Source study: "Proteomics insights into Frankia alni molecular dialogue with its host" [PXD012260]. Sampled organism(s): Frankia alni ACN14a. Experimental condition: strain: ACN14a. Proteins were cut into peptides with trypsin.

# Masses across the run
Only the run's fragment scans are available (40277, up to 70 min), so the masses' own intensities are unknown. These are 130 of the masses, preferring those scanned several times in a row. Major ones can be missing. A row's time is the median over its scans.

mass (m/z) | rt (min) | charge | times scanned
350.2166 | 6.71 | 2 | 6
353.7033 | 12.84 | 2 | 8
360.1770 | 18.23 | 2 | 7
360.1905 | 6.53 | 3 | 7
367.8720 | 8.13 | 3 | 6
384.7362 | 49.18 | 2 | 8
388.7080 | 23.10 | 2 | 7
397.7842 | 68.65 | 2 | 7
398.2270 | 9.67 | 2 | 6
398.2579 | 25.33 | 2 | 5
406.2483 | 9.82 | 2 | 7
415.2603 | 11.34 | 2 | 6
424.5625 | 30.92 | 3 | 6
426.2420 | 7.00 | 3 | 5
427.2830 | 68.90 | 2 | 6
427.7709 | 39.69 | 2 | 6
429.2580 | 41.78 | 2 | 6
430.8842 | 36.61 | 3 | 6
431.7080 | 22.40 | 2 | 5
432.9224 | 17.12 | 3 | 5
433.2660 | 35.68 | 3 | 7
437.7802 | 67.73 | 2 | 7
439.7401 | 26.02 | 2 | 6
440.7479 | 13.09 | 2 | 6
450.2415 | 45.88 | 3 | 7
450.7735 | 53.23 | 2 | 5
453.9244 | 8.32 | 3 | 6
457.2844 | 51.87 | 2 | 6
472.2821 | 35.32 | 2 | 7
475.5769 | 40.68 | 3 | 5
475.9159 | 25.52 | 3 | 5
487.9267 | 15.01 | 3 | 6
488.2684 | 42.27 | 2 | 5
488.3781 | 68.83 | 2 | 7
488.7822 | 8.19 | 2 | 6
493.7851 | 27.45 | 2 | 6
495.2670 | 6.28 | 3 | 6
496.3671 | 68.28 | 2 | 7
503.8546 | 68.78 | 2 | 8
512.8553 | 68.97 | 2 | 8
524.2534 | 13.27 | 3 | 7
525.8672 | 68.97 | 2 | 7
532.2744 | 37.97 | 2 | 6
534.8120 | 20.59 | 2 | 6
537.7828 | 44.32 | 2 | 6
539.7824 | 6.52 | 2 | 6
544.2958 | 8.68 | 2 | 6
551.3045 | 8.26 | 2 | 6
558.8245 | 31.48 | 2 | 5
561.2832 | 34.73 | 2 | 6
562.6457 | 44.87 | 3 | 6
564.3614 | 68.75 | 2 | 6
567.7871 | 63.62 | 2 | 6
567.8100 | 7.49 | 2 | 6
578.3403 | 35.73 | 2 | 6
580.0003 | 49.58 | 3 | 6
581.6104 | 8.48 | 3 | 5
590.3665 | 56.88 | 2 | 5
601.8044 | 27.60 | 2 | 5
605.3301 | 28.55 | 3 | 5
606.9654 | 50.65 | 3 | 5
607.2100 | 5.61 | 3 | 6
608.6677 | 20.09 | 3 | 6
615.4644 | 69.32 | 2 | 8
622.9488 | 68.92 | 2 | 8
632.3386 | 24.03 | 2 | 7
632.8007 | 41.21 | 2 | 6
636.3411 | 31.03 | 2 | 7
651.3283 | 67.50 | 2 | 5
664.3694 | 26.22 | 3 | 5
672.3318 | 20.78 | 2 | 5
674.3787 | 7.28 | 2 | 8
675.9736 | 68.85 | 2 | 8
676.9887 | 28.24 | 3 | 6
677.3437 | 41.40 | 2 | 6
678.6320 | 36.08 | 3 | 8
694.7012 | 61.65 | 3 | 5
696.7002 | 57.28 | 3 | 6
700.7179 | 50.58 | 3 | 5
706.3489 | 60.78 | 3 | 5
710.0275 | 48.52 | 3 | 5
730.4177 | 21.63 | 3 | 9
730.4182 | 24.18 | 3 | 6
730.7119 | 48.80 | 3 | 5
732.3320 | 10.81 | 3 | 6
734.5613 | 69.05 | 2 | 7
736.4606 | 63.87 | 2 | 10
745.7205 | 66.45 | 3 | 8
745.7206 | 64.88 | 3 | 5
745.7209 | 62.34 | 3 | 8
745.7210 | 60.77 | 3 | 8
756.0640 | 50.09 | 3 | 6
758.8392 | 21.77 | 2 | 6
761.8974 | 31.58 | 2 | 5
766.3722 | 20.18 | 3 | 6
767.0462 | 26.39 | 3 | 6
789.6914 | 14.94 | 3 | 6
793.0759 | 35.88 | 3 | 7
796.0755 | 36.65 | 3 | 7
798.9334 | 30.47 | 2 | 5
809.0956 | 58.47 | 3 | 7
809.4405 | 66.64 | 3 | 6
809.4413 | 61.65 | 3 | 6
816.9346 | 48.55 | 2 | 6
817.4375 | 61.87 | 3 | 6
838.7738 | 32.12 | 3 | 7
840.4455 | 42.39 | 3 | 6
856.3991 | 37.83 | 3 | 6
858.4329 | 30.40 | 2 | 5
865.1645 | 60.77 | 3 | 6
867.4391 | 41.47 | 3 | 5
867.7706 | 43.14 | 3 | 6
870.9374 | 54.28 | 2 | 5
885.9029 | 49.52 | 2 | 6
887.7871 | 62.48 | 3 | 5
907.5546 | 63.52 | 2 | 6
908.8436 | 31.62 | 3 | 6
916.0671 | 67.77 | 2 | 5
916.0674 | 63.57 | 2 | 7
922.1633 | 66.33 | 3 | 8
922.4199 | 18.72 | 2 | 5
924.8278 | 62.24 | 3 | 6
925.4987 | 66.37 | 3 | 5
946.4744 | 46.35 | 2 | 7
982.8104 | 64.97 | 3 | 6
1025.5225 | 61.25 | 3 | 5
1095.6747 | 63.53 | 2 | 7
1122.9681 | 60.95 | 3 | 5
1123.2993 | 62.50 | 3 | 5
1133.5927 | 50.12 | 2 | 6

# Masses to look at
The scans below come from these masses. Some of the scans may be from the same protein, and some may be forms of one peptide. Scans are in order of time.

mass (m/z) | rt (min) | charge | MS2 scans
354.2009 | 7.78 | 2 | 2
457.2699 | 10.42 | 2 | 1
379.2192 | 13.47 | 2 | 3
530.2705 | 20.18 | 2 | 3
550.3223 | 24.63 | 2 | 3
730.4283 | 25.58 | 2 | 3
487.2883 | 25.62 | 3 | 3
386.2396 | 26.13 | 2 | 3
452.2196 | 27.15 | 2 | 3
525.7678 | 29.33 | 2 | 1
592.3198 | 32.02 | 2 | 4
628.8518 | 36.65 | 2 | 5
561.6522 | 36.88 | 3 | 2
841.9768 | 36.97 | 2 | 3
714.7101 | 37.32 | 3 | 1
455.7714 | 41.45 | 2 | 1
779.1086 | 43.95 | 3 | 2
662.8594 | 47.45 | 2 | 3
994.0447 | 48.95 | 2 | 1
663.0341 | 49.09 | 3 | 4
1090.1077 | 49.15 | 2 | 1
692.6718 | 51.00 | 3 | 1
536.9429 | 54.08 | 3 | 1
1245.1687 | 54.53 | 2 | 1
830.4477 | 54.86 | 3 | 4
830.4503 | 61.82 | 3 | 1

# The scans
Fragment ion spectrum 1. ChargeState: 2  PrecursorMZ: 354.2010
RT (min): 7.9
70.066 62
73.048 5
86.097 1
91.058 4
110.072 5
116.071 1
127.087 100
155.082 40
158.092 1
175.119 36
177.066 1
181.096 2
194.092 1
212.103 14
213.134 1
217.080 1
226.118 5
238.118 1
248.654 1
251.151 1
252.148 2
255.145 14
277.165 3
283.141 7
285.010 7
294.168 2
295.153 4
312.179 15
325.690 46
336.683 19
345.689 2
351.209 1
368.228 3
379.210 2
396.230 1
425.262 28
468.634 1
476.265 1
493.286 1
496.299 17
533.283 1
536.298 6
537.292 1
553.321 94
Fragment assignments: y1 +R 175.119 | y2 +H 312.179 | y3 +L 425.262 | y4 +A 496.299 | y4 2+ 248.654 | y5 +G 553.321 | y5 2+ 277.165 | y6 2+ +P 325.690 | b2 +GP 155.082 | b3 +G 212.103 | b4 +A 283.141 | b6 +LH 533.283 | y1-NH3 158.092 | y2-H2O 294.168 | y2-NH3 295.153 | y5-NH3 536.298 | b3-H2O 194.092 | a2 127.087 | a4 255.145 | prec-NH3 2+ 345.689 | internal PGA 226.118 | internal LH 251.151 | internal GALH 379.210 | internal PGALH 476.265 | Imm-P 70.066 | Imm-L/I 86.097 | Imm-H 110.072
Candidate: GPGALHR
How sure: confident
Protein: Stress-inducible protein putative adenine nucleotide-binding domain (FRAAL4243, Q0RHY8)

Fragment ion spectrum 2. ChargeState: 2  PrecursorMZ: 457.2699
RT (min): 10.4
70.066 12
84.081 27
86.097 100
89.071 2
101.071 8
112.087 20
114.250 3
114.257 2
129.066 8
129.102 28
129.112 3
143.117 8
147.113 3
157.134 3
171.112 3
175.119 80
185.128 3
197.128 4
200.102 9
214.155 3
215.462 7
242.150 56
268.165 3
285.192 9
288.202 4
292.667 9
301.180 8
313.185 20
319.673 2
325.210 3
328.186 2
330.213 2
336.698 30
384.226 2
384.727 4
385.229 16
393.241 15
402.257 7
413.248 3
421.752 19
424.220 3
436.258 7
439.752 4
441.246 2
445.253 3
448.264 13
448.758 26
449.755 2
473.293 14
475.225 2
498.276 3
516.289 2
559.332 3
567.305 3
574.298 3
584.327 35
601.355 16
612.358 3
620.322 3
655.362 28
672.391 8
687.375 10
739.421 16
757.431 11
Fragment assignments: y1 +R 175.119 | y3 +AR 402.257 | y4 +A 473.293 | y5 +Q 601.355 | y5 2+ 301.180 | y6 +A 672.391 | y6 2+ 336.698 | y7 2+ +L 393.241 | y8 2+ +G 421.752 | b2 +AG 129.066 | b3 +L 242.150 | b4 +A 313.185 | b5 +Q 441.246 | b8 +AAR 739.421 | y3-NH3 385.229 | y5-NH3 584.327 | y5-NH3 2+ 292.667 | y6-NH3 655.362 | y6-NH3 2+ 328.186 | y7-NH3 2+ 384.727 | b5-NH3 424.220 | a2 101.071 | a3 214.155 | a4 285.192 | a5 413.248 | prec-H2O 2+ 448.264 | prec-NH3 2+ 448.758 | internal GL-CO 143.117 | internal LA-CO 157.134 | internal GL 171.112 | internal LA 185.128 | internal AQ 200.102 | internal LAQA 384.226 | Imm-L/I 86.097 | Imm-R-NH3 112.087 | Imm-R 129.112
Candidate: AGLAQAARR
How sure: confident
Protein: Stress-inducible protein putative adenine nucleotide-binding domain (FRAAL4243, Q0RHY8)

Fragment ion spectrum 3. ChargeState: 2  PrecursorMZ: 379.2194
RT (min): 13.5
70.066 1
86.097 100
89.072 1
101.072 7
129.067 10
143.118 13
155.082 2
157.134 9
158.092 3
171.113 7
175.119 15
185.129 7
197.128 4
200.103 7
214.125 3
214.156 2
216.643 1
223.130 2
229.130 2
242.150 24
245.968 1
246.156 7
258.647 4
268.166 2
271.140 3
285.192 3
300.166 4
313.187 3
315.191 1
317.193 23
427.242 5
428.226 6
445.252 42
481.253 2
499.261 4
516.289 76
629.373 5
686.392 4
Compared with scan 2, the neutral mass is about 156.10 Da lighter. The peaks in common include scan 2's b2, b3, b4 and y1. Shifted by that mass, divided by the ion's charge: scan 2's y3 to 246.156 (y2 here), y4 to 317.193 (y3 here), y5 to 445.252 (y4 here), y5 2+ to 223.130 (y4 2+ here), y6 to 516.289 (y5 here).
Fragment assignments: y1 +R 175.119 | y2 +A 246.156 | y3 +A 317.193 | y4 +Q 445.252 | y4 2+ 223.130 | y5 +A 516.289 | y5 2+ 258.647 | y6 +L 629.373 | y6 2+ 315.191 | y7 +G 686.392 | b2 +AG 129.067 | b3 +L 242.150 | b4 +A 313.187 | y1-NH3 158.092 | y2-NH3 229.130 | y3-NH3 300.166 | y4-H2O 427.242 | y4-NH3 428.226 | y5-NH3 499.261 | a2 101.072 | a3 214.156 | a4 285.192 | internal GL-CO 143.118 | internal LA-CO 157.134 | internal GL 171.113 | internal LA 185.129 | internal AQ 200.103 | internal AQA 271.140 | Imm-L/I 86.097
Candidate: AGLAQAAR
How sure: confident
Protein: Stress-inducible protein putative adenine nucleotide-binding domain (FRAAL4243, Q0RHY8)

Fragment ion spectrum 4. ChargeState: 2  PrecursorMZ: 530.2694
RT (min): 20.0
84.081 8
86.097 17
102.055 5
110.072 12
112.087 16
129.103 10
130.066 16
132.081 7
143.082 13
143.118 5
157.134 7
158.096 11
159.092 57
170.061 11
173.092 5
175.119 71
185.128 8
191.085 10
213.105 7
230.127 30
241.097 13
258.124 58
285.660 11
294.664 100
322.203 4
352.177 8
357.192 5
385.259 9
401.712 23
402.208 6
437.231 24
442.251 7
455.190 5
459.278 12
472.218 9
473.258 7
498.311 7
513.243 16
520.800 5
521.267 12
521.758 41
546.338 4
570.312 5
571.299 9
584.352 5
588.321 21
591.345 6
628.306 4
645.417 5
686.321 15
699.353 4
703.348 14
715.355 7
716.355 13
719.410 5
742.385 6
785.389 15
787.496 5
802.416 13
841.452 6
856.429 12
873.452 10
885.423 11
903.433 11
Fragment assignments: y1 +R 175.119 | y4 +GAR 459.278 | y5 +E 588.321 | y5 2+ 294.664 | y6 +D 703.348 | y6 2+ 352.177 | y7 +V 802.416 | y7 2+ 401.712 | y8 +A 873.452 | y8 2+ 437.231 | b2 +WA 258.124 | b3 +V 357.192 | b4 +D 472.218 | b8 885.423 | y4-NH3 442.251 | y5-H2O 570.312 | y5-NH3 571.299 | y5-H2O 2+ 285.660 | y6-NH3 686.321 | y7-NH3 785.389 | y8-NH3 856.429 | a2 230.127 | prec-H2O 2+ 521.267 | prec-NH3 2+ 521.758 | Imm-E 102.055 | Imm-R-NH3 112.087 | Imm-W 159.092
Candidate: WAVDEGARR
How sure: confident
Protein: Stress-inducible protein putative adenine nucleotide-binding domain (FRAAL4243, Q0RHY8)

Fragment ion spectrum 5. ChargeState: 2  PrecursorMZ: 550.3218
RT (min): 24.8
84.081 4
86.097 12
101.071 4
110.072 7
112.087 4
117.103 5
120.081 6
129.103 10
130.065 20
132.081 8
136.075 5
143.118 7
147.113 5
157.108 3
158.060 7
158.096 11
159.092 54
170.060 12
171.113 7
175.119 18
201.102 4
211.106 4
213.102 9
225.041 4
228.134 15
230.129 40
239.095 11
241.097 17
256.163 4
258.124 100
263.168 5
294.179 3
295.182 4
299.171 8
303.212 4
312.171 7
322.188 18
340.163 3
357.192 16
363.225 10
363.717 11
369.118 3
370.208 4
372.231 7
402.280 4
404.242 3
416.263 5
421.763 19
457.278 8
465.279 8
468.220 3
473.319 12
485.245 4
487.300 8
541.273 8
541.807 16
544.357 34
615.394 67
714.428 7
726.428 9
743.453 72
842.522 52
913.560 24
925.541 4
Fragment assignments: y1 +K 147.113 | y2 +R 303.212 | y3 +V 402.280 | y4 +A 473.319 | y5 +A 544.357 | y6 +A 615.394 | y7 +Q 743.453 | y7 2+ 372.231 | y8 +V 842.522 | y8 2+ 421.763 | y9 +A 913.560 | y9 2+ 457.278 | b2 +WA 258.124 | b3 +V 357.192 | b4 +Q 485.245 | y1-H2O 129.103 | y7-NH3 726.428 | y7-NH3 2+ 363.717 | b4-NH3 468.220 | a2 230.129 | prec-NH3 2+ 541.807 | internal AV-CO 143.118 | internal AV 171.113 | internal VQ 228.134 | internal AVQ 299.171 | internal AVQA 370.208 | Imm-K-NH3 84.081 | Imm-Q 101.071 | Imm-R-NH3 112.087 | Imm-W 159.092
Candidate: WAVQAAAVRK
How sure: confident
Protein: Stress-inducible protein putative adenine nucleotide-binding domain (FRAAL4243, Q0RHY8)

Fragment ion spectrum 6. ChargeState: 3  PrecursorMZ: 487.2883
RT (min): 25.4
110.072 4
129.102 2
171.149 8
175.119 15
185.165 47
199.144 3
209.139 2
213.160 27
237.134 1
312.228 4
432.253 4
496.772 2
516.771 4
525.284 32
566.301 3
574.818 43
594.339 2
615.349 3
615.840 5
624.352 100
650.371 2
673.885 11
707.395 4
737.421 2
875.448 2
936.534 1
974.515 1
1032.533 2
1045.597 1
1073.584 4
Fragment assignments: y1 +R 175.119 | y6 650.371 | y7 +G 707.395 | y8 2+ +R 432.253 | y9 2+ +E 496.772 | y10 2+ +G 525.284 | y11 2+ +V 574.818 | y12 2+ +V 624.352 | y13 2+ +V 673.885 | b2 +LV 213.160 | b3 +V 312.228 | y10-NH3 1032.533 | y10-NH3 2+ 516.771 | y11-NH3 2+ 566.301 | y12-H2O 2+ 615.349 | y12-NH3 2+ 615.840 | a2 185.165 | internal VV-CO 171.149 | internal VV 199.144 | Imm-H 110.072
Candidate: LVVVGERGPGALHR
How sure: confident
Protein: Stress-inducible protein putative adenine nucleotide-binding domain (FRAAL4243, Q0RHY8)

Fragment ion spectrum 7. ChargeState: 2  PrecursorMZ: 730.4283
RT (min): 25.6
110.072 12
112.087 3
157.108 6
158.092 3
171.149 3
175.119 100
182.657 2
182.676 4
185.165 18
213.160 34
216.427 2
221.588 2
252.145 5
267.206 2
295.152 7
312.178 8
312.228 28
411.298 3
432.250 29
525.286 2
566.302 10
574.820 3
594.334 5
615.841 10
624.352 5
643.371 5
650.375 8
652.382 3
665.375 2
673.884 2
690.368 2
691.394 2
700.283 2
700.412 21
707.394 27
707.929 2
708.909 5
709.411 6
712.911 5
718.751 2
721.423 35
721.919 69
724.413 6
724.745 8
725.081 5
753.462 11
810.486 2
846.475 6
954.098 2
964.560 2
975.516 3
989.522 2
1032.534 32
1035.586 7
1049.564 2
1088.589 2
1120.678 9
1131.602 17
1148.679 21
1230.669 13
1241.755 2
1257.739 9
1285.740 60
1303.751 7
Same neutral mass as scan 6, at another charge and at about the same time. Recurring here: that scan's y1, y6, y7, y8 2+, y10 2+, y11 2+, y12 2+ and y13 2+.
Fragment assignments: y1 +R 175.119 | y2 +H 312.178 | y6 650.375 | y7 +G 707.394 | y8 2+ +R 432.250 | y10 +GE 1049.564 | y10 2+ 525.286 | y11 2+ +V 574.820 | y12 2+ +V 624.352 | y13 2+ +V 673.884 | b2 +LV 213.160 | b3 +V 312.228 | b4 +V 411.298 | b7 +GER 753.462 | b8 +G 810.486 | b10 +PG 964.560 | b11 +A 1035.586 | b12 +L 1148.679 | b13 +H 1285.740 | b13 2+ 643.371 | y1-H2O 157.108 | y1-NH3 158.092 | y2-NH3 295.152 | y7-NH3 690.368 | y8-NH3 846.475 | y9-NH3 975.516 | y10-NH3 1032.534 | y11-NH3 1131.602 | y11-NH3 2+ 566.302 | y12-NH3 1230.669 | y12-NH3 2+ 615.841 | y13-NH3 2+ 665.375 | a2 185.165 | a12 1120.678 | a13 1257.739 | prec-H2O 2+ 721.423 | prec-NH3 2+ 721.919 | Imm-H 110.072 | Imm-R-NH3 112.087
Candidate: LVVVGERGPGALHR
How sure: confident
Protein: Stress-inducible protein putative adenine nucleotide-binding domain (FRAAL4243, Q0RHY8)

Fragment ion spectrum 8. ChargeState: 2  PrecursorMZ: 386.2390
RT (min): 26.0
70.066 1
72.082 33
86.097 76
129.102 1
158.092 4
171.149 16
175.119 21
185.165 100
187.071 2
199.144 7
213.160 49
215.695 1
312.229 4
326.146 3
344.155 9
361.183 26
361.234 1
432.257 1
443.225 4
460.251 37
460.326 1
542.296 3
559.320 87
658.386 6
Compared with scan 7, this peptide measures about 688.38 Da lighter. Recurring here: scan 7's b2, b3 and y1. Shifted by that mass: scan 7's y10 to 361.183 (y3 here).
Fragment assignments: y1 +R 175.119 | y3 +GE 361.183 | y4 +V 460.251 | y5 +V 559.320 | y6 +V 658.386 | b2 +LV 213.160 | b3 +V 312.229 | y1-NH3 158.092 | y3-NH3 344.155 | y4-NH3 443.225 | y5-NH3 542.296 | a2 185.165 | internal VV-CO 171.149 | internal GE 187.071 | internal VV 199.144 | Imm-V 72.082 | Imm-L/I 86.097
Candidate: LVVVGER
How sure: confident
Protein: Stress-inducible protein putative adenine nucleotide-binding domain (FRAAL4243, Q0RHY8)

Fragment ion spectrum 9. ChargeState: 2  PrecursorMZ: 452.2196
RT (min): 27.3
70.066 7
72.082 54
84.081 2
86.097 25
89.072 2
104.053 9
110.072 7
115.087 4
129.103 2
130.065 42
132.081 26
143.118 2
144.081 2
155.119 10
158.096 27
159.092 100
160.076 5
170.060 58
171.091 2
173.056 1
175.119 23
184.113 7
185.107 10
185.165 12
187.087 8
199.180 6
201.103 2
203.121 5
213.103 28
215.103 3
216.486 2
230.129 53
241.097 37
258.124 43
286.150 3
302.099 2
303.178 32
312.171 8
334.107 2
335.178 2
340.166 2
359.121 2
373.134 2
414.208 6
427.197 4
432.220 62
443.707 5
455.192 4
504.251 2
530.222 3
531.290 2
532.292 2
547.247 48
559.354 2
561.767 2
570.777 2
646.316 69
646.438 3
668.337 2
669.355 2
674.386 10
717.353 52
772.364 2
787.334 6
Against scan 4, the neutral mass is about 156.10 Da lighter. Shared peaks include scan 4's b2 and y1. Shifted by that mass: scan 4's y4 to 303.178 (y3 here), y5 to 432.220 (y4 here), y6 to 547.247 (y5 here), y7 to 646.316 (y6 here), y8 to 717.353 (y7 here).
Fragment assignments: y1 +R 175.119 | y3 +GA 303.178 | y4 +E 432.220 | y5 +D 547.247 | y6 +V 646.316 | y7 +A 717.353 | b2 +WA 258.124 | y3-NH3 286.150 | y4-H2O 414.208 | y5-NH3 530.222 | a2 230.129 | prec-NH3 2+ 443.707 | internal VD 215.103 | internal DEG 302.099 | internal DEGA 373.134 | Imm-V 72.082 | Imm-W 159.092
Candidate: WAVDEGAR
How sure: confident
Protein: Stress-inducible protein putative adenine nucleotide-binding domain (FRAAL4243, Q0RHY8)

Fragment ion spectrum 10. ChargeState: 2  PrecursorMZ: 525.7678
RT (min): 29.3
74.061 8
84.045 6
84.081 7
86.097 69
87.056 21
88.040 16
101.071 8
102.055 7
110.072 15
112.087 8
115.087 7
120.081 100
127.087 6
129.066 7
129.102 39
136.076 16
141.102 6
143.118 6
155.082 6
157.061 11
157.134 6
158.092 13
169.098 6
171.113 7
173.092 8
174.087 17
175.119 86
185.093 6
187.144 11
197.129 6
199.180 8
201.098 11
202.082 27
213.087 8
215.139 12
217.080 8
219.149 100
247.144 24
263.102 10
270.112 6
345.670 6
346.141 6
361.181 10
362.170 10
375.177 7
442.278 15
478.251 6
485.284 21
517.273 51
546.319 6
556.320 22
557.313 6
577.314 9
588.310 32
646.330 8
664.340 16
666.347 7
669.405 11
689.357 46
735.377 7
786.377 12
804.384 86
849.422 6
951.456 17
Fragment assignments: y1 +R 175.119 | y3 +AD 361.181 | y5 +GV 517.273 | y6 +A 588.310 | y7 +T 689.357 | y8 +D 804.384 | y9 +F 951.456 | b2 +VF 247.144 | b3 +D 362.170 | y1-NH3 158.092 | y8-H2O 786.377 | a2 219.149 | internal AG-CO 101.071 | internal AG 129.066 | internal VA-CO 143.118 | internal TA-H2O 155.082 | internal VA 171.113 | internal TA 173.092 | internal DT 217.080 | internal FD 263.102 | Imm-T 74.061 | Imm-D 88.040 | Imm-R-NH3 112.087 | Imm-F 120.081
Candidate: VFDTAGVADR
How sure: confident
Protein: Stress-inducible protein putative adenine nucleotide-binding domain (FRAAL4243, Q0RHY8)

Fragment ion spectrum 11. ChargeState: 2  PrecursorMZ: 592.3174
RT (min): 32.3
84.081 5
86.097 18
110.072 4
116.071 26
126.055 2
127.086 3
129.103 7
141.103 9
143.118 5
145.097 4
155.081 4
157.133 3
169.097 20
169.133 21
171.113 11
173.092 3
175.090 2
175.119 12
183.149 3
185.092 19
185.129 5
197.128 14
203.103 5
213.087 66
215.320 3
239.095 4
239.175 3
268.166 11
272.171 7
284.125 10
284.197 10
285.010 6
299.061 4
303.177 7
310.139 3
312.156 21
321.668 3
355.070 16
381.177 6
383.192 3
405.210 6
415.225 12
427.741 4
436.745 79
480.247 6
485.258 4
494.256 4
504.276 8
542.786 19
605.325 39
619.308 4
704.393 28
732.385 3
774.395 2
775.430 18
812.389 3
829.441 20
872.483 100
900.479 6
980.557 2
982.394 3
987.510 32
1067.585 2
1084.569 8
Fragment assignments: y1 +R 175.119 | y3 +TE 405.210 | y4 +V 504.276 | y5 +T 605.325 | y6 +V 704.393 | y7 +A 775.430 | y8 +P 872.483 | y8 2+ 436.745 | y9 +D 987.510 | y9 2+ 494.256 | y10 +P 1084.569 | y10 2+ 542.786 | b2 +VP 197.128 | b3 +D 312.156 | b5 +PA 480.247 | y8-H2O 2+ 427.741 | y9-H2O 2+ 485.258 | a2 169.133 | internal PA-CO 141.103 | internal AV-CO 143.118 | internal PA 169.097 | internal AV 171.113 | internal PD-CO 185.092 | internal PD 213.087 | internal PAV 268.166 | internal DPA 284.125 | internal PDP 310.139 | internal PDPA 381.177 | internal DPAV 383.192
Candidate: VPDPAVTVTER
How sure: confident
Protein: Stress-inducible protein putative adenine nucleotide-binding domain (FRAAL4243, Q0RHY8)

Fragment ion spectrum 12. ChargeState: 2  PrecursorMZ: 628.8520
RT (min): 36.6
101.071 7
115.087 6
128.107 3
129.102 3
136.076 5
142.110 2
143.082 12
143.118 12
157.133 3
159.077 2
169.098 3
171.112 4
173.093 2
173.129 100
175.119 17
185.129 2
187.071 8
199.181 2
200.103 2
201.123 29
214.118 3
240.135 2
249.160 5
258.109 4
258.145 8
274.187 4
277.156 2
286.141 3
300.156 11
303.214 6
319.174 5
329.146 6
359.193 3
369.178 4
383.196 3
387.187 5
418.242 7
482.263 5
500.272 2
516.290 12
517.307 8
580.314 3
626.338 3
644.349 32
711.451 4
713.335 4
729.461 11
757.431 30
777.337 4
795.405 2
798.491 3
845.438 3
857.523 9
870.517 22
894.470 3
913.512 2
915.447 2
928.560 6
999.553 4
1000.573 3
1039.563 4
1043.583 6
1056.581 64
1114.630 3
Fragment assignments: y1 +R 175.119 | y3 +GS 319.174 | y4 +V 418.242 | y5 +V 517.307 | y7 +VL 729.461 | y8 +Q 857.523 | y9 +A 928.560 | y10 +D 1043.583 | y11 +A 1114.630 | b2 +AA 143.082 | b3 +A 214.118 | b4 +D 329.146 | y7-H2O 711.451 | a2 115.087 | Imm-Q 101.071
Candidate: AAADAQVLVVGSR
How sure: confident
Protein: Stress-inducible protein putative adenine nucleotide-binding domain (FRAAL4243, Q0RHY8)
Likely co-fragmented peptide: TVGELIQNQVR [z=2] - b2 201.123 | b3 258.145 | y2 274.187 | b4 387.187 | b5 500.272 | y4 516.290 | y5 644.349 | y6 757.431 | y7 870.517 | y9 1056.581

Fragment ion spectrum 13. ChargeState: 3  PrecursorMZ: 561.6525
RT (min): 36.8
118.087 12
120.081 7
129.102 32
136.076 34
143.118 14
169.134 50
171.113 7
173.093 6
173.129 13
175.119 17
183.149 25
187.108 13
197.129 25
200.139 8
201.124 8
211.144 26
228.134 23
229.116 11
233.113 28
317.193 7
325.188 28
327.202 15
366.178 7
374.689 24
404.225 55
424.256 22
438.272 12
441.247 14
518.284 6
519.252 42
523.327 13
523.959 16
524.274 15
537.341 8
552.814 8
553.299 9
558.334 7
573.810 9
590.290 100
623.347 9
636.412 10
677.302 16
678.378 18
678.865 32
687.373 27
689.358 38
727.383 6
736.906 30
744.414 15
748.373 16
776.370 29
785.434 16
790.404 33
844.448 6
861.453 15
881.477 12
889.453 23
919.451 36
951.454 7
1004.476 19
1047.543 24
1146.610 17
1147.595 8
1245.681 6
Fragment assignments: y1 +R 175.119 | y3 +AA 317.193 | y4 +S 404.225 | y5 +D 519.252 | y6 +A 590.290 | y7 +V 689.358 | y8 +T 790.404 | y9 +E 919.451 | y10 +K 1047.543 | y10 2+ 524.274 | y11 +V 1146.610 | y11 2+ 573.810 | y12 +V 1245.681 | y12 2+ 623.347 | y13 2+ +Q 687.373 | y14 2+ +V 736.906 | y15 2+ +P 785.434 | y15 3+ 523.959 | b2 +LP 211.144 | b4 +VQ 438.272 | b5 +V 537.341 | b6 +V 636.412 | y13-NH3 2+ 678.865 | a2 183.149 | internal VA-CO 143.118 | internal PV-CO 169.134 | internal VA 171.113 | internal TV-CO 173.129 | internal PV 197.129 | internal VQ-CO 200.139 | internal TV 201.124 | internal VQ 228.134 | internal PVQ 325.188 | internal VQV 327.202 | internal PVQV 424.256 | internal PVQVV 523.327
Candidate: LPVQVVKETVADSAAR
How sure: confident
Protein: Stress-inducible protein putative adenine nucleotide-binding domain (FRAAL4243, Q0RHY8)

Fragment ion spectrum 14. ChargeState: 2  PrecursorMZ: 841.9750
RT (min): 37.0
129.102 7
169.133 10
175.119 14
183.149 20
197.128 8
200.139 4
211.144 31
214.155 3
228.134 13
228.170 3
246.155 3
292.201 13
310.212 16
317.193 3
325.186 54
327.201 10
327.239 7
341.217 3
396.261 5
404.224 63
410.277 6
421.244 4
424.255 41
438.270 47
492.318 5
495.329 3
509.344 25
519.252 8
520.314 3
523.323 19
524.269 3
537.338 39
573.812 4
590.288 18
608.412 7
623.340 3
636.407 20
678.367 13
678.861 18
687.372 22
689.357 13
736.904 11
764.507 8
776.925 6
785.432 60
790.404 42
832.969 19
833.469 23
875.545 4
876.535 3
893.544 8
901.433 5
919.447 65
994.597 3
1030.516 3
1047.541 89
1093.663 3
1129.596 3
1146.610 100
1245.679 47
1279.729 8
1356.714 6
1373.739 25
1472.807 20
The same neutral mass as scan 13, in a different charge state and at about the same time. Shared peaks include that scan's y10 2+, y11, y11 2+, y12, y12 2+, y13 2+, y14 2+ and y15 2+.
Fragment assignments: y1 +R 175.119 | y2 +A 246.155 | y3 +A 317.193 | y4 +S 404.224 | y5 +D 519.252 | y6 +A 590.288 | y7 +V 689.357 | y8 +T 790.404 | y9 +E 919.447 | y10 +K 1047.541 | y10 2+ 524.269 | y11 +V 1146.610 | y11 2+ 573.812 | y12 +V 1245.679 | y12 2+ 623.340 | y13 +Q 1373.739 | y13 2+ 687.372 | y14 +V 1472.807 | y14 2+ 736.904 | y15 2+ +P 785.432 | b2 +LP 211.144 | b3 +V 310.212 | b4 +Q 438.270 | b5 +V 537.338 | b6 +V 636.407 | b7 +K 764.507 | b8 +E 893.544 | b9 +T 994.597 | b10 +V 1093.663 | b12 +AD 1279.729 | y9-H2O 901.433 | y10-NH3 1030.516 | y13-NH3 1356.714 | y13-H2O 2+ 678.367 | y13-NH3 2+ 678.861 | y15-NH3 2+ 776.925 | b3-H2O 292.201 | b4-NH3 421.244 | b5-NH3 520.314 | a2 183.149 | a4 410.277 | a5 509.344 | a6 608.412 | prec-H2O 2+ 832.969 | prec-NH3 2+ 833.469 | internal PV-CO 169.133 | internal PV 197.128 | internal VQ-CO 200.139 | internal VQ 228.134 | internal VK 228.170 | internal PVQ 325.186 | internal VQV 327.201 | internal VVK 327.239 | internal PVQV 424.255 | internal PVQVV 523.323
Candidate: LPVQVVKETVADSAAR
How sure: confident
Protein: Stress-inducible protein putative adenine nucleotide-binding domain (FRAAL4243, Q0RHY8)

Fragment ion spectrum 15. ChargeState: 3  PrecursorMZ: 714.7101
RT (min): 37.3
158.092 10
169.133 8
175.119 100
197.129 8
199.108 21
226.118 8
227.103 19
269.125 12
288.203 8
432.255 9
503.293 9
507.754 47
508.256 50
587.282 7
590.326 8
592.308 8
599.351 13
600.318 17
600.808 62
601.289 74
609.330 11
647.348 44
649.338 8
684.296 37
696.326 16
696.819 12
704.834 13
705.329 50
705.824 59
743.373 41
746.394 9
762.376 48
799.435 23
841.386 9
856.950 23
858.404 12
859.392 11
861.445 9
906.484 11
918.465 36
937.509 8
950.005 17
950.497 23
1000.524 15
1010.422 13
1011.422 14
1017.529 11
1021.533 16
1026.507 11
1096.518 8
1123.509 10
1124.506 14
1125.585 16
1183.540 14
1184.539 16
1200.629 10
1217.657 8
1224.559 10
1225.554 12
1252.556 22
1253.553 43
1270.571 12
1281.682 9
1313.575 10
Fragment assignments: y1 +R 175.119 | y2 +L 288.203 | y4 +GS 432.255 | y5 +A 503.293 | y6 +S 590.326 | y7 +G 647.348 | y8 +D 762.376 | y9 +V 861.445 | y10 +G 918.465 | y11 +V 1017.529 | y16 2+ 799.435 | y17 2+ +D 856.950 | y18 2+ +V 906.484 | y19 2+ +S 950.005 | y20 2+ +T 1000.524 | b11 1125.585 | b13 +VG 1281.682 | y1-NH3 158.092 | b3-H2O 226.118
Candidate: AATSVDERPVVVGVDGSAGSLR
How sure: confident
Protein: Stress-inducible protein putative adenine nucleotide-binding domain (FRAAL4243, Q0RHY8)

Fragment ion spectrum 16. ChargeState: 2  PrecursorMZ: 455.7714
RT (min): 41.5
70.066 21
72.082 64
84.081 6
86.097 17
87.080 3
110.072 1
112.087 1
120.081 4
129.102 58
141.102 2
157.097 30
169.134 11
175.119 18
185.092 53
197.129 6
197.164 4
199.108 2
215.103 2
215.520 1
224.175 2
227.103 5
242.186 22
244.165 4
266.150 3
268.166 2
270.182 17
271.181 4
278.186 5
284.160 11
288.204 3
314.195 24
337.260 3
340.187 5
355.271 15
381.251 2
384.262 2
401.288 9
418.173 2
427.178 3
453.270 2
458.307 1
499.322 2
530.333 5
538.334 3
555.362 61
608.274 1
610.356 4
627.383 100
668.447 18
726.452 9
Fragment assignments: y1 +R 175.119 | y2 +L 288.204 | y3 +L 401.288 | y4 +E 530.333 | y5 +P 627.383 | y5 2+ 314.195 | y6 +V 726.452 | b2 +SP 185.092 | b3 +V 284.160 | y3-NH3 384.262 | y5-NH3 610.356 | b3-H2O 266.150 | a2 157.097 | internal PV-CO 169.134 | internal PV 197.129 | internal PE-CO 199.108 | internal PE 227.103 | internal PEL 340.187 | internal PELL 453.270 | Imm-P 70.066 | Imm-V 72.082 | Imm-L/I 86.097 | Imm-R-NH3 112.087
Candidate: SPVPELLR
How sure: confident
Protein: Stress-inducible protein putative adenine nucleotide-binding domain (FRAAL4243, Q0RHY8)

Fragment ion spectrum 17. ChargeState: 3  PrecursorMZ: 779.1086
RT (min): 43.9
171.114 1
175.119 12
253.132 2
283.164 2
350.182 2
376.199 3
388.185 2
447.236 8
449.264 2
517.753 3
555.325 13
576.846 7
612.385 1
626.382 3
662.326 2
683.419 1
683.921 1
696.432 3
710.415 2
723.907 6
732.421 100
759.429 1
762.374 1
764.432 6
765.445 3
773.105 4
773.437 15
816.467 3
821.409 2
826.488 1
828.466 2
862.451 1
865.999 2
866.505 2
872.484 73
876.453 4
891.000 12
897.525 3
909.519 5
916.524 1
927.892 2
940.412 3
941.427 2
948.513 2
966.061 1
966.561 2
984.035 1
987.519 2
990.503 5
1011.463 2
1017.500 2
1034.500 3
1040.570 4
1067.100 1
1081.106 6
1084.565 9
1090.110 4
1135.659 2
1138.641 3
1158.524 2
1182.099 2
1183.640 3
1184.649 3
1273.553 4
Relative to scan 11, this peptide measures about 1151.68 Da heavier. Recurring here: that scan's y1, y8, y9 and y10.
Fragment assignments: y1 +R 175.119 | y8 872.484 | y9 +D 987.519 | y10 +P 1084.565 | y11 +V 1183.640 | y17 2+ 891.000 | y18 2+ +D 948.513 | y19 2+ +A 984.035 | y20 2+ +L 1040.570 | y21 2+ +V 1090.110 | b5 555.325 | b8 +TVA 826.488 | b9 +A 897.525 | b9 2+ 449.264 | b11 2+ +VR 576.846 | b12 2+ +V 626.382 | b14 2+ +PD 732.421 | b16 2+ +PA 816.467 | b17 2+ +V 865.999 | b18 2+ +T 916.524 | b19 2+ +V 966.061 | b21 2+ +TE 1081.106 | y3-NH3 388.185 | b11-NH3 1135.659 | b14-NH3 2+ 723.907 | prec-H2O 3+ 773.105 | prec-NH3 3+ 773.437 | internal VA 171.114 | b17 2+ isotope 866.505 | b19 2+ isotope 966.561 | y11 isotope 1184.649
Candidate: RVLADTVAAVRVPDPAVTVTER
How sure: confident
Protein: Stress-inducible protein putative adenine nucleotide-binding domain (FRAAL4243, Q0RHY8)

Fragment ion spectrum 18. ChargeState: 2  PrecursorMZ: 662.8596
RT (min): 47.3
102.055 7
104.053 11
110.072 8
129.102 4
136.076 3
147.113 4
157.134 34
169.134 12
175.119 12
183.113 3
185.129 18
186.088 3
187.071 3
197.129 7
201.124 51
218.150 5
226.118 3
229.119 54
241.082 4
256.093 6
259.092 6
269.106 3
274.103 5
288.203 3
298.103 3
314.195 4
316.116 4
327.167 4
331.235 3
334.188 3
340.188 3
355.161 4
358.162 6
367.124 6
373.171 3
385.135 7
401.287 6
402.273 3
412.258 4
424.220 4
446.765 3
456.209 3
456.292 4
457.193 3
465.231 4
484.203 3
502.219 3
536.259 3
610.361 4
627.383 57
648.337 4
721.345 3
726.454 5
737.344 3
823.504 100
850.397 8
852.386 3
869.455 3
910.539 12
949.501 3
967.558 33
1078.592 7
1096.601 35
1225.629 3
Compared with scan 16, this peptide measures about 414.18 Da heavier. Shared peaks include that scan's y1, y2, y3, y5 and y6.
Fragment assignments: y1 +R 175.119 | y2 +L 288.203 | y3 +L 401.287 | y5 +PE 627.383 | y6 +V 726.454 | y7 +P 823.504 | y7 2+ 412.258 | y8 +S 910.539 | y9 +G 967.558 | y10 +E 1096.601 | b2 +VE 229.119 | b3 +E 358.162 | b5 +GS 502.219 | y5-NH3 610.361 | y8-H2O 2+ 446.765 | y10-H2O 1078.592 | b5-H2O 484.203 | a2 201.124 | internal PV-CO 169.134 | internal EG 187.071 | internal PV 197.129 | internal EE-H2O 241.082 | internal EGS-H2O 256.093 | internal EE 259.092 | internal EGS 274.103 | internal EEG-H2O 298.103 | internal EEG 316.116 | internal PEL 340.188 | Imm-E 102.055
Candidate: VEEGSPVPELLR
How sure: confident
Protein: Stress-inducible protein putative adenine nucleotide-binding domain (FRAAL4243, Q0RHY8)

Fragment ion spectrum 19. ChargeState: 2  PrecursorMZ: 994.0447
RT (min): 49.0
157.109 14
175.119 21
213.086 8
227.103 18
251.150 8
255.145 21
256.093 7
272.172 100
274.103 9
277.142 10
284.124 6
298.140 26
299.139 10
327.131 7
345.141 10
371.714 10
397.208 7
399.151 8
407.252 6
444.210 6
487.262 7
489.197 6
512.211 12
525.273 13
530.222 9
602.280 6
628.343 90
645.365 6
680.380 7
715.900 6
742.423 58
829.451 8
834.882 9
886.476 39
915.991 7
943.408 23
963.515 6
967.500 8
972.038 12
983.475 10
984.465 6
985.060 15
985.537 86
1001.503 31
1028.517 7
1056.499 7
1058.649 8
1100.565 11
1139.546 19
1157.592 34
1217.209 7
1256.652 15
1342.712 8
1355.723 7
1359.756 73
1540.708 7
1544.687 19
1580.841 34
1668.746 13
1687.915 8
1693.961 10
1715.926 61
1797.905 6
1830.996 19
Fragment assignments: y1 +R 175.119 | y2 +P 272.172 | y6 628.343 | y9 +VWD 1028.517 | y15 1580.841 | y17 +HL 1830.996 | y17 2+ 915.991 | b3 +RHL 407.252 | b10 1058.649 | b12 +WD 1359.756 | b12 2+ 680.380 | b13 2+ +A 715.900 | b16 +VGE 1715.926 | y1-H2O 157.109 | y2-NH3 255.145 | b2-NH3 277.142 | prec-NH3 2+ 985.537 | internal EP 227.103 | internal HL 251.150 | internal GEP 284.124
Candidate: RHLPVTAALVWDAVGEPR
How sure: probable
Protein: Stress-inducible protein putative adenine nucleotide-binding domain (FRAAL4243, Q0RHY8)
Likely co-fragmented peptide: VGDTAPDFELPDEDNTPR [z=2] - b5 444.210 | y4 487.262 | y8 943.408 | y9 1056.499 | y13 1544.687

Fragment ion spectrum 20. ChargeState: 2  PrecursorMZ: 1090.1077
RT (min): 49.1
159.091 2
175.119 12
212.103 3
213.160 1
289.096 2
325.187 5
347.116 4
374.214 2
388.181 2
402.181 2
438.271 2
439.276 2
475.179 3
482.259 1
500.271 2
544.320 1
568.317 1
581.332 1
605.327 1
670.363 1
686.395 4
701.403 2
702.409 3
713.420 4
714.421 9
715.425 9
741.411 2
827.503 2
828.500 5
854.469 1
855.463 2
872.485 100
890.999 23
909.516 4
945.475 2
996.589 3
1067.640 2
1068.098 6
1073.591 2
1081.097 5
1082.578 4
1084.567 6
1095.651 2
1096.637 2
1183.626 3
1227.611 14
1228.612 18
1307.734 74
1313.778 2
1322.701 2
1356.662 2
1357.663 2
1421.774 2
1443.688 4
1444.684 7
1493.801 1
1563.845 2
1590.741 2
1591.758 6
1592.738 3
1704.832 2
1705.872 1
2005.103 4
Compared with scan 17, this peptide measures about 156.10 Da lighter. Recurring here: that scan's y1, y8, y10, y11 and y17 2+. Moved by the same mass: scan 17's b9 to 741.411 (b8 here).
Fragment assignments: y1 +R 175.119 | y5 605.327 | y8 +PAV 872.485 | y10 +PD 1084.567 | y11 +V 1183.626 | y12 2+ +R 670.363 | y17 2+ 890.999 | b2 +VL 213.160 | b5 +ADT 500.271 | b8 +VAA 741.411 | b10 +VR 996.589 | b11 +V 1095.651 | b13 +PD 1307.734 | b20 2005.103 | y3-NH3 388.181 | y8-H2O 854.469 | y8-NH3 855.463 | y12-NH3 1322.701 | y13-NH3 1421.774 | y15-NH3 1563.845 | b5-H2O 482.259 | b6-H2O 581.332 | a8 713.420 | prec-H2O 2+ 1081.097
Candidate: VLADTVAAVRVPDPAVTVTER
How sure: confident
Protein: Stress-inducible protein putative adenine nucleotide-binding domain (FRAAL4243, Q0RHY8)
Likely co-fragmented peptide: WC[Carbamidomethyl]QLFSEPNAGSDAAAVQAR [z=2] - b2 347.116 | y3 374.214 | b3 475.179 | y5 544.320 | y7 686.395 | y10 945.475 | y13 1227.611 | y15 1443.688

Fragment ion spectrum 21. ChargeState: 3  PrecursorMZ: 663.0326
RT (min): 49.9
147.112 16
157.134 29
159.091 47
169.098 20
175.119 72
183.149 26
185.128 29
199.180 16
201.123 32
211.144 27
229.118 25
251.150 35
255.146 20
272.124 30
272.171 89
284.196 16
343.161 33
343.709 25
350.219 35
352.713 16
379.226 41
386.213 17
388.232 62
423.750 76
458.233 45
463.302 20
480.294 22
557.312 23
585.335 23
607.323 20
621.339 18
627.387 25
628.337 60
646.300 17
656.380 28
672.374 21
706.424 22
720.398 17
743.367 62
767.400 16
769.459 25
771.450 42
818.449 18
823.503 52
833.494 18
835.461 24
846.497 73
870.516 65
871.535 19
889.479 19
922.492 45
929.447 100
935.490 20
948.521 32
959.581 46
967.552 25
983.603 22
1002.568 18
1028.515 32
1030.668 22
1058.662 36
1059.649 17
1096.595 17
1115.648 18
Same neutral mass as scan 19, at another charge. Shared peaks include scan 19's y1, y2, y6 and y9.
Fragment assignments: y1 +R 175.119 | y2 +P 272.171 | y4 +GE 458.233 | y6 +AV 628.337 | y7 +D 743.367 | y8 +W 929.447 | y9 +V 1028.515 | b6 2+ 352.713 | b7 2+ +A 388.232 | b8 +A 846.497 | b8 2+ 423.750 | b9 +L 959.581 | b9 2+ 480.294 | y2-NH3 255.146 | b6-H2O 2+ 343.709 | b7-H2O 2+ 379.226 | internal AL-CO 157.134 | internal LP-CO 183.149 | internal AL 185.128 | internal VT 201.123 | internal LP 211.144 | internal ALV 284.196 | internal DAVG 343.161 | Imm-W 159.091
Candidate: RHLPVTAALVWDAVGEPR
How sure: confident
Protein: Stress-inducible protein putative adenine nucleotide-binding domain (FRAAL4243, Q0RHY8)
Likely co-fragmented peptide: LHVIVGDSNMSETTMLLK [z=3] - y1 147.112 | b2 251.150 | b3 350.219 | b4 463.302 | y7 835.461 | y8 922.492 | b9 935.490

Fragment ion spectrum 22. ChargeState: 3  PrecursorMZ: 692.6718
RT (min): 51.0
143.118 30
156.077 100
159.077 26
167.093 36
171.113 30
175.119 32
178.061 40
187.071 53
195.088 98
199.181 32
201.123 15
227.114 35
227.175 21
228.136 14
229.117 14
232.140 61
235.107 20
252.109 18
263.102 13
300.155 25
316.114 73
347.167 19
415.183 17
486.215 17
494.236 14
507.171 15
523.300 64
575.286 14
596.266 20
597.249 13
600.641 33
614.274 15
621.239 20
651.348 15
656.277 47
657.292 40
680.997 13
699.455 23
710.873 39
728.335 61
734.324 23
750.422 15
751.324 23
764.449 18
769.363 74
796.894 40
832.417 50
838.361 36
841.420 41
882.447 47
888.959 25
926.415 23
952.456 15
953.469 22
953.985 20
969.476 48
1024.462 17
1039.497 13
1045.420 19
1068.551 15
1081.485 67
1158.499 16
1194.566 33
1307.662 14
Fragment assignments: y1 +H 156.077 | y2 +A 227.114 | y4 +C[Carbamidomethyl]V 486.215 | y5 +Q 614.274 | y6 +H 751.324 | y7 +S 838.361 | y9 +SV 1024.462 | y10 +G 1081.485 | y11 +L 1194.566 | y12 +L 1307.662 | y13 2+ +L 710.873 | b2 +GH 195.088 | b3 +G 252.109 | b7 656.277 | b8 +L 769.363 | b9 +L 882.447 | y5-NH3 597.249 | b19-NH3 2+ 952.456 | a2 167.093
Candidate: GHGGFAELLLGSVSHQC[Carbamidomethyl]VAH
How sure: confident
Protein: Stress-inducible protein putative adenine nucleotide-binding domain (FRAAL4243, Q0RHY8)

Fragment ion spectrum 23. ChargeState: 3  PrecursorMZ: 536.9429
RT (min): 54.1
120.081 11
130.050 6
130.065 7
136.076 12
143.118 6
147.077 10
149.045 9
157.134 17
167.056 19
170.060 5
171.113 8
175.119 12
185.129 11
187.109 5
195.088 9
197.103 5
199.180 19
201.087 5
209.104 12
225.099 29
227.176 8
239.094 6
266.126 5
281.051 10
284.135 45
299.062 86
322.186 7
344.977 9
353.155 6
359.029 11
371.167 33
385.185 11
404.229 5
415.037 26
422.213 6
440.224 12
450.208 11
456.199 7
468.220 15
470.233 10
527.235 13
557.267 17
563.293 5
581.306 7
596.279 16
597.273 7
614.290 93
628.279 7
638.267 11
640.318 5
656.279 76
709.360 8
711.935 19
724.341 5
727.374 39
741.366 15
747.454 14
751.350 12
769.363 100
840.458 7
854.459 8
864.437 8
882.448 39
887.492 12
Against scan 22, the neutral mass is about 467.19 Da lighter. The peaks in common include scan 22's b2, b7, b8 and b9. Moved by the same mass: that scan's y6 to 284.135 (y2 here), y7 to 371.167 (y3 here), y9 to 557.267 (y5 here), y10 to 614.290 (y6 here), y11 to 727.374 (y7 here).
Fragment assignments: y1 +Q 147.077 | y2 +H 284.135 | y3 +S 371.167 | y4 +V 470.233 | y5 +S 557.267 | y6 +G 614.290 | y7 +L 727.374 | y8 +L 840.458 | b2 +GH 195.088 | b5 +GGF 456.199 | b6 +A 527.235 | b7 +E 656.279 | b8 +L 769.363 | b8 2+ 385.185 | b9 +L 882.448 | y1-NH3 130.050 | y2-H2O 266.126 | y3-H2O 353.155 | y6-H2O 596.279 | y7-H2O 709.360 | b7-H2O 638.267 | b8-H2O 751.350 | b9-H2O 864.437 | a7 628.279 | a8 741.366 | internal LG-CO 143.118 | internal LG 171.113 | internal SV 187.109 | internal SH-CO 197.103 | internal LL-CO 199.180 | internal AE 201.087 | internal SH 225.099 | internal LL 227.176 | Imm-F 120.081
Candidate: GHGGFAELLLGSVSHQ
How sure: confident
Protein: Stress-inducible protein putative adenine nucleotide-binding domain (FRAAL4243, Q0RHY8)

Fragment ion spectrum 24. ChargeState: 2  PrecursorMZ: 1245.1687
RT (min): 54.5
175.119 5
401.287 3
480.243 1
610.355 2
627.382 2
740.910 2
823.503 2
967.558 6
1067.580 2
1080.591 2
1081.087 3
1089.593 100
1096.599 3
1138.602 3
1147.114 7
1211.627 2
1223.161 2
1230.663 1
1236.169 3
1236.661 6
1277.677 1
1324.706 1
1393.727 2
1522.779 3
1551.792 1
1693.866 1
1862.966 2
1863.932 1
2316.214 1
Compared with scan 18, this peptide measures about 1164.62 Da heavier. Shared peaks include scan 18's y1, y3, y5, y7, y9 and y10. Shifted by that mass: scan 18's b2 to 1393.727 (b13 here), b3 to 1522.779 (b14 here).
Fragment assignments: y1 +R 175.119 | y3 +LL 401.287 | y5 +PE 627.382 | y7 +PV 823.503 | y9 +GS 967.558 | y10 +E 1096.599 | y12 +VE 1324.706 | y13 2+ +R 740.910 | y20 2+ 1089.593 | y21 2+ +D 1147.114 | b5 480.243 | b13 1393.727 | b14 +E 1522.779 | b18 1862.966 | y5-NH3 610.355 | y15-NH3 1693.866 | y20-H2O 2+ 1080.591 | y20-NH3 2+ 1081.087 | y21-NH3 2+ 1138.602 | prec-H2O 2+ 1236.169 | prec-NH3 2+ 1236.661
Candidate: VPDPAVTVTERVEEGSPVPELLR
How sure: confident
Protein: Stress-inducible protein putative adenine nucleotide-binding domain (FRAAL4243, Q0RHY8)

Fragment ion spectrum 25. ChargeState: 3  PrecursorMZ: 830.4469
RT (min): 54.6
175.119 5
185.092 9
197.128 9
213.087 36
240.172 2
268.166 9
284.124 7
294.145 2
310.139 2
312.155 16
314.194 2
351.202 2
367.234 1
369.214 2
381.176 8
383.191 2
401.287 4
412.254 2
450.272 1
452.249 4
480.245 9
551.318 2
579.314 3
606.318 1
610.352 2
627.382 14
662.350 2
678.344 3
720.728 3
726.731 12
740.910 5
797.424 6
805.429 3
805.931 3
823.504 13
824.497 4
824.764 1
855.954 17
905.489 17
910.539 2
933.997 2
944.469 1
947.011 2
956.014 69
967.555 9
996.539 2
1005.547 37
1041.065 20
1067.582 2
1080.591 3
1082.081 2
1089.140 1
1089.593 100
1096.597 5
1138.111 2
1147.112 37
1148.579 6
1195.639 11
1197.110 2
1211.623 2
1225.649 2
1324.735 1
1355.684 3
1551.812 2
Same neutral mass as scan 24, at another charge and at about the same time. The peaks in common include that scan's y3, y5, y7, y9, y10, y13 2+, y20 2+ and y21 2+.
Fragment assignments: y1 +R 175.119 | y3 +LL 401.287 | y5 +PE 627.382 | y5 2+ 314.194 | y7 +PV 823.504 | y7 2+ 412.254 | y8 +S 910.539 | y9 +G 967.555 | y10 +E 1096.597 | y11 +E 1225.649 | y13 2+ +RV 740.910 | y14 2+ +E 805.429 | y15 2+ +T 855.954 | y16 2+ +V 905.489 | y17 2+ +T 956.014 | y18 2+ +V 1005.547 | y19 2+ +A 1041.065 | y20 2+ +P 1089.593 | y20 3+ 726.731 | y21 2+ +D 1147.112 | y22 2+ +P 1195.639 | y22 3+ 797.424 | b2 +VP 197.128 | b3 +D 312.155 | b5 +PA 480.245 | b6 +V 579.314 | y5-NH3 610.352 | y17-H2O 2+ 947.011 | y18-H2O 2+ 996.539 | y20-H2O 2+ 1080.591 | b3-H2O 294.145 | b7-H2O 662.350 | a5 452.249 | a6 551.318 | prec-NH3 3+ 824.764 | internal SP 185.092 | internal PD 213.087 | internal PAV 268.166 | internal DPA 284.124 | internal PDP 310.139 | internal PAVT 369.214 | internal PDPA 381.176 | internal DPAV 383.191 | y14 2+ isotope 805.931
Candidate: VPDPAVTVTERVEEGSPVPELLR
How sure: confident
Protein: Stress-inducible protein putative adenine nucleotide-binding domain (FRAAL4243, Q0RHY8)

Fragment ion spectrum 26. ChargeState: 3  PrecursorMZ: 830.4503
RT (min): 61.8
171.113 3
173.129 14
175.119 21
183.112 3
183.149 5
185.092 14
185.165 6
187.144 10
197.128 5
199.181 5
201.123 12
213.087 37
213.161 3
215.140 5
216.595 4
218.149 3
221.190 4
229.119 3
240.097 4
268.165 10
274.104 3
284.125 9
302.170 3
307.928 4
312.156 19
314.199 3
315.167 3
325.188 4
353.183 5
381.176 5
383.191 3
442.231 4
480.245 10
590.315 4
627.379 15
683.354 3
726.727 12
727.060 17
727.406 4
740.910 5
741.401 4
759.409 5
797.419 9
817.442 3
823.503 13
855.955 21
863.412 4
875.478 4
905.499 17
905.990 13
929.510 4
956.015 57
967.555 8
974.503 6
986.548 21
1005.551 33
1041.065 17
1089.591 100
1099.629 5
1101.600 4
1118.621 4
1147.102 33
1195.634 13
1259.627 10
The same neutral mass as scan 24, at another charge, but 7 min later. Shared peaks include that scan's b5, y1, y5, y7, y9, y13 2+, y20 2+ and y21 2+.
Fragment assignments: y1 +R 175.119 | y5 627.379 | y5 2+ 314.199 | y7 +PV 823.503 | y9 +GS 967.555 | y13 2+ 740.910 | y15 2+ +TE 855.955 | y17 2+ +TV 956.015 | y18 2+ +V 1005.551 | y19 2+ +A 1041.065 | y20 2+ +P 1089.591 | y20 3+ 726.727 | y21 2+ +D 1147.102 | y22 2+ +P 1195.634 | y22 3+ 797.419 | b2 +VP 197.128 | b3 +D 312.156 | b5 +PA 480.245 | internal AV 171.113 | internal VT-CO 173.129 | internal VT-H2O 183.112 | internal SP 185.092 | internal VT 201.123 | internal PD 213.087 | internal VE 229.119 | internal PAV 268.165 | internal EGS 274.104 | internal DPA 284.125 | internal TVT 302.170 | internal PDPA 381.176 | internal DPAV 383.191 | y20 3+ isotope 727.060
Candidate: VPDPAVTVTERVEEGSPVPELLR
How sure: confident
Protein: Stress-inducible protein putative adenine nucleotide-binding domain (FRAAL4243, Q0RHY8)

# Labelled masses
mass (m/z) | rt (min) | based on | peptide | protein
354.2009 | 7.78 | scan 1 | GPGALHR | Stress-inducible protein putative adenine nucleotide-binding domain (Q0RHY8)
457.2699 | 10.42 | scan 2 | AGLAQAARR | Stress-inducible protein putative adenine nucleotide-binding domain (Q0RHY8)
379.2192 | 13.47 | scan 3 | AGLAQAAR | Stress-inducible protein putative adenine nucleotide-binding domain (Q0RHY8)
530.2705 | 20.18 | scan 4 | WAVDEGARR | Stress-inducible protein putative adenine nucleotide-binding domain (Q0RHY8)
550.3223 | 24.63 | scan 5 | WAVQAAAVRK | Stress-inducible protein putative adenine nucleotide-binding domain (Q0RHY8)
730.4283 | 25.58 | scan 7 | LVVVGERGPGALHR | Stress-inducible protein putative adenine nucleotide-binding domain (Q0RHY8)
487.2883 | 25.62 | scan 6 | LVVVGERGPGALHR | Stress-inducible protein putative adenine nucleotide-binding domain (Q0RHY8)
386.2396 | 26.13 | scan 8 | LVVVGER | Stress-inducible protein putative adenine nucleotide-binding domain (Q0RHY8)
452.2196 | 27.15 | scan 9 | WAVDEGAR | Stress-inducible protein putative adenine nucleotide-binding domain (Q0RHY8)
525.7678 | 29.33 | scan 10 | VFDTAGVADR | Stress-inducible protein putative adenine nucleotide-binding domain (Q0RHY8)
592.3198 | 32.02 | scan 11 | VPDPAVTVTER | Stress-inducible protein putative adenine nucleotide-binding domain (Q0RHY8)
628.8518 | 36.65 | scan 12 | AAADAQVLVVGSR | Stress-inducible protein putative adenine nucleotide-binding domain (Q0RHY8)
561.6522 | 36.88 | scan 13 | LPVQVVKETVADSAAR | Stress-inducible protein putative adenine nucleotide-binding domain (Q0RHY8)
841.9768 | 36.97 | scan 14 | LPVQVVKETVADSAAR | Stress-inducible protein putative adenine nucleotide-binding domain (Q0RHY8)
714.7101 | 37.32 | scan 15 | AATSVDERPVVVGVDGSAGSLR | Stress-inducible protein putative adenine nucleotide-binding domain (Q0RHY8)
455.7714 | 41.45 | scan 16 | SPVPELLR | Stress-inducible protein putative adenine nucleotide-binding domain (Q0RHY8)
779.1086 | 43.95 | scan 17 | RVLADTVAAVRVPDPAVTVTER | Stress-inducible protein putative adenine nucleotide-binding domain (Q0RHY8)
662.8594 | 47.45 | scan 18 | VEEGSPVPELLR | Stress-inducible protein putative adenine nucleotide-binding domain (Q0RHY8)
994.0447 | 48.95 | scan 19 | RHLPVTAALVWDAVGEPR | Stress-inducible protein putative adenine nucleotide-binding domain (Q0RHY8)
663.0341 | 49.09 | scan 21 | RHLPVTAALVWDAVGEPR | Stress-inducible protein putative adenine nucleotide-binding domain (Q0RHY8)
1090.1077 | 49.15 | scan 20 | VLADTVAAVRVPDPAVTVTER | Stress-inducible protein putative adenine nucleotide-binding domain (Q0RHY8)
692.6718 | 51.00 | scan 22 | GHGGFAELLLGSVSHQC[Carbamidomethyl]VAH | Stress-inducible protein putative adenine nucleotide-binding domain (Q0RHY8)
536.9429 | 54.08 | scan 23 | GHGGFAELLLGSVSHQ | Stress-inducible protein putative adenine nucleotide-binding domain (Q0RHY8)
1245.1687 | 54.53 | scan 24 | VPDPAVTVTERVEEGSPVPELLR | Stress-inducible protein putative adenine nucleotide-binding domain (Q0RHY8)
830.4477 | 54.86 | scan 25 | VPDPAVTVTERVEEGSPVPELLR | Stress-inducible protein putative adenine nucleotide-binding domain (Q0RHY8)
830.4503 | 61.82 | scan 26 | VPDPAVTVTERVEEGSPVPELLR | Stress-inducible protein putative adenine nucleotide-binding domain (Q0RHY8)

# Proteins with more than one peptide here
- Scans 1, 2, 3, 4, 5, 6, 7, 8, 9, 10, 11, 12, 13, 14, 15, 16, 17, 18, 19, 20, 21, 22, 23, 24, 25 and 26: 21 peptides of Stress-inducible protein putative adenine nucleotide-binding domain (FRAAL4243, Q0RHY8). These scans cover residues 16-41, 43-94, 101-114, 155-176, 180-189, 239-254 and 259-291 of its 300 residues.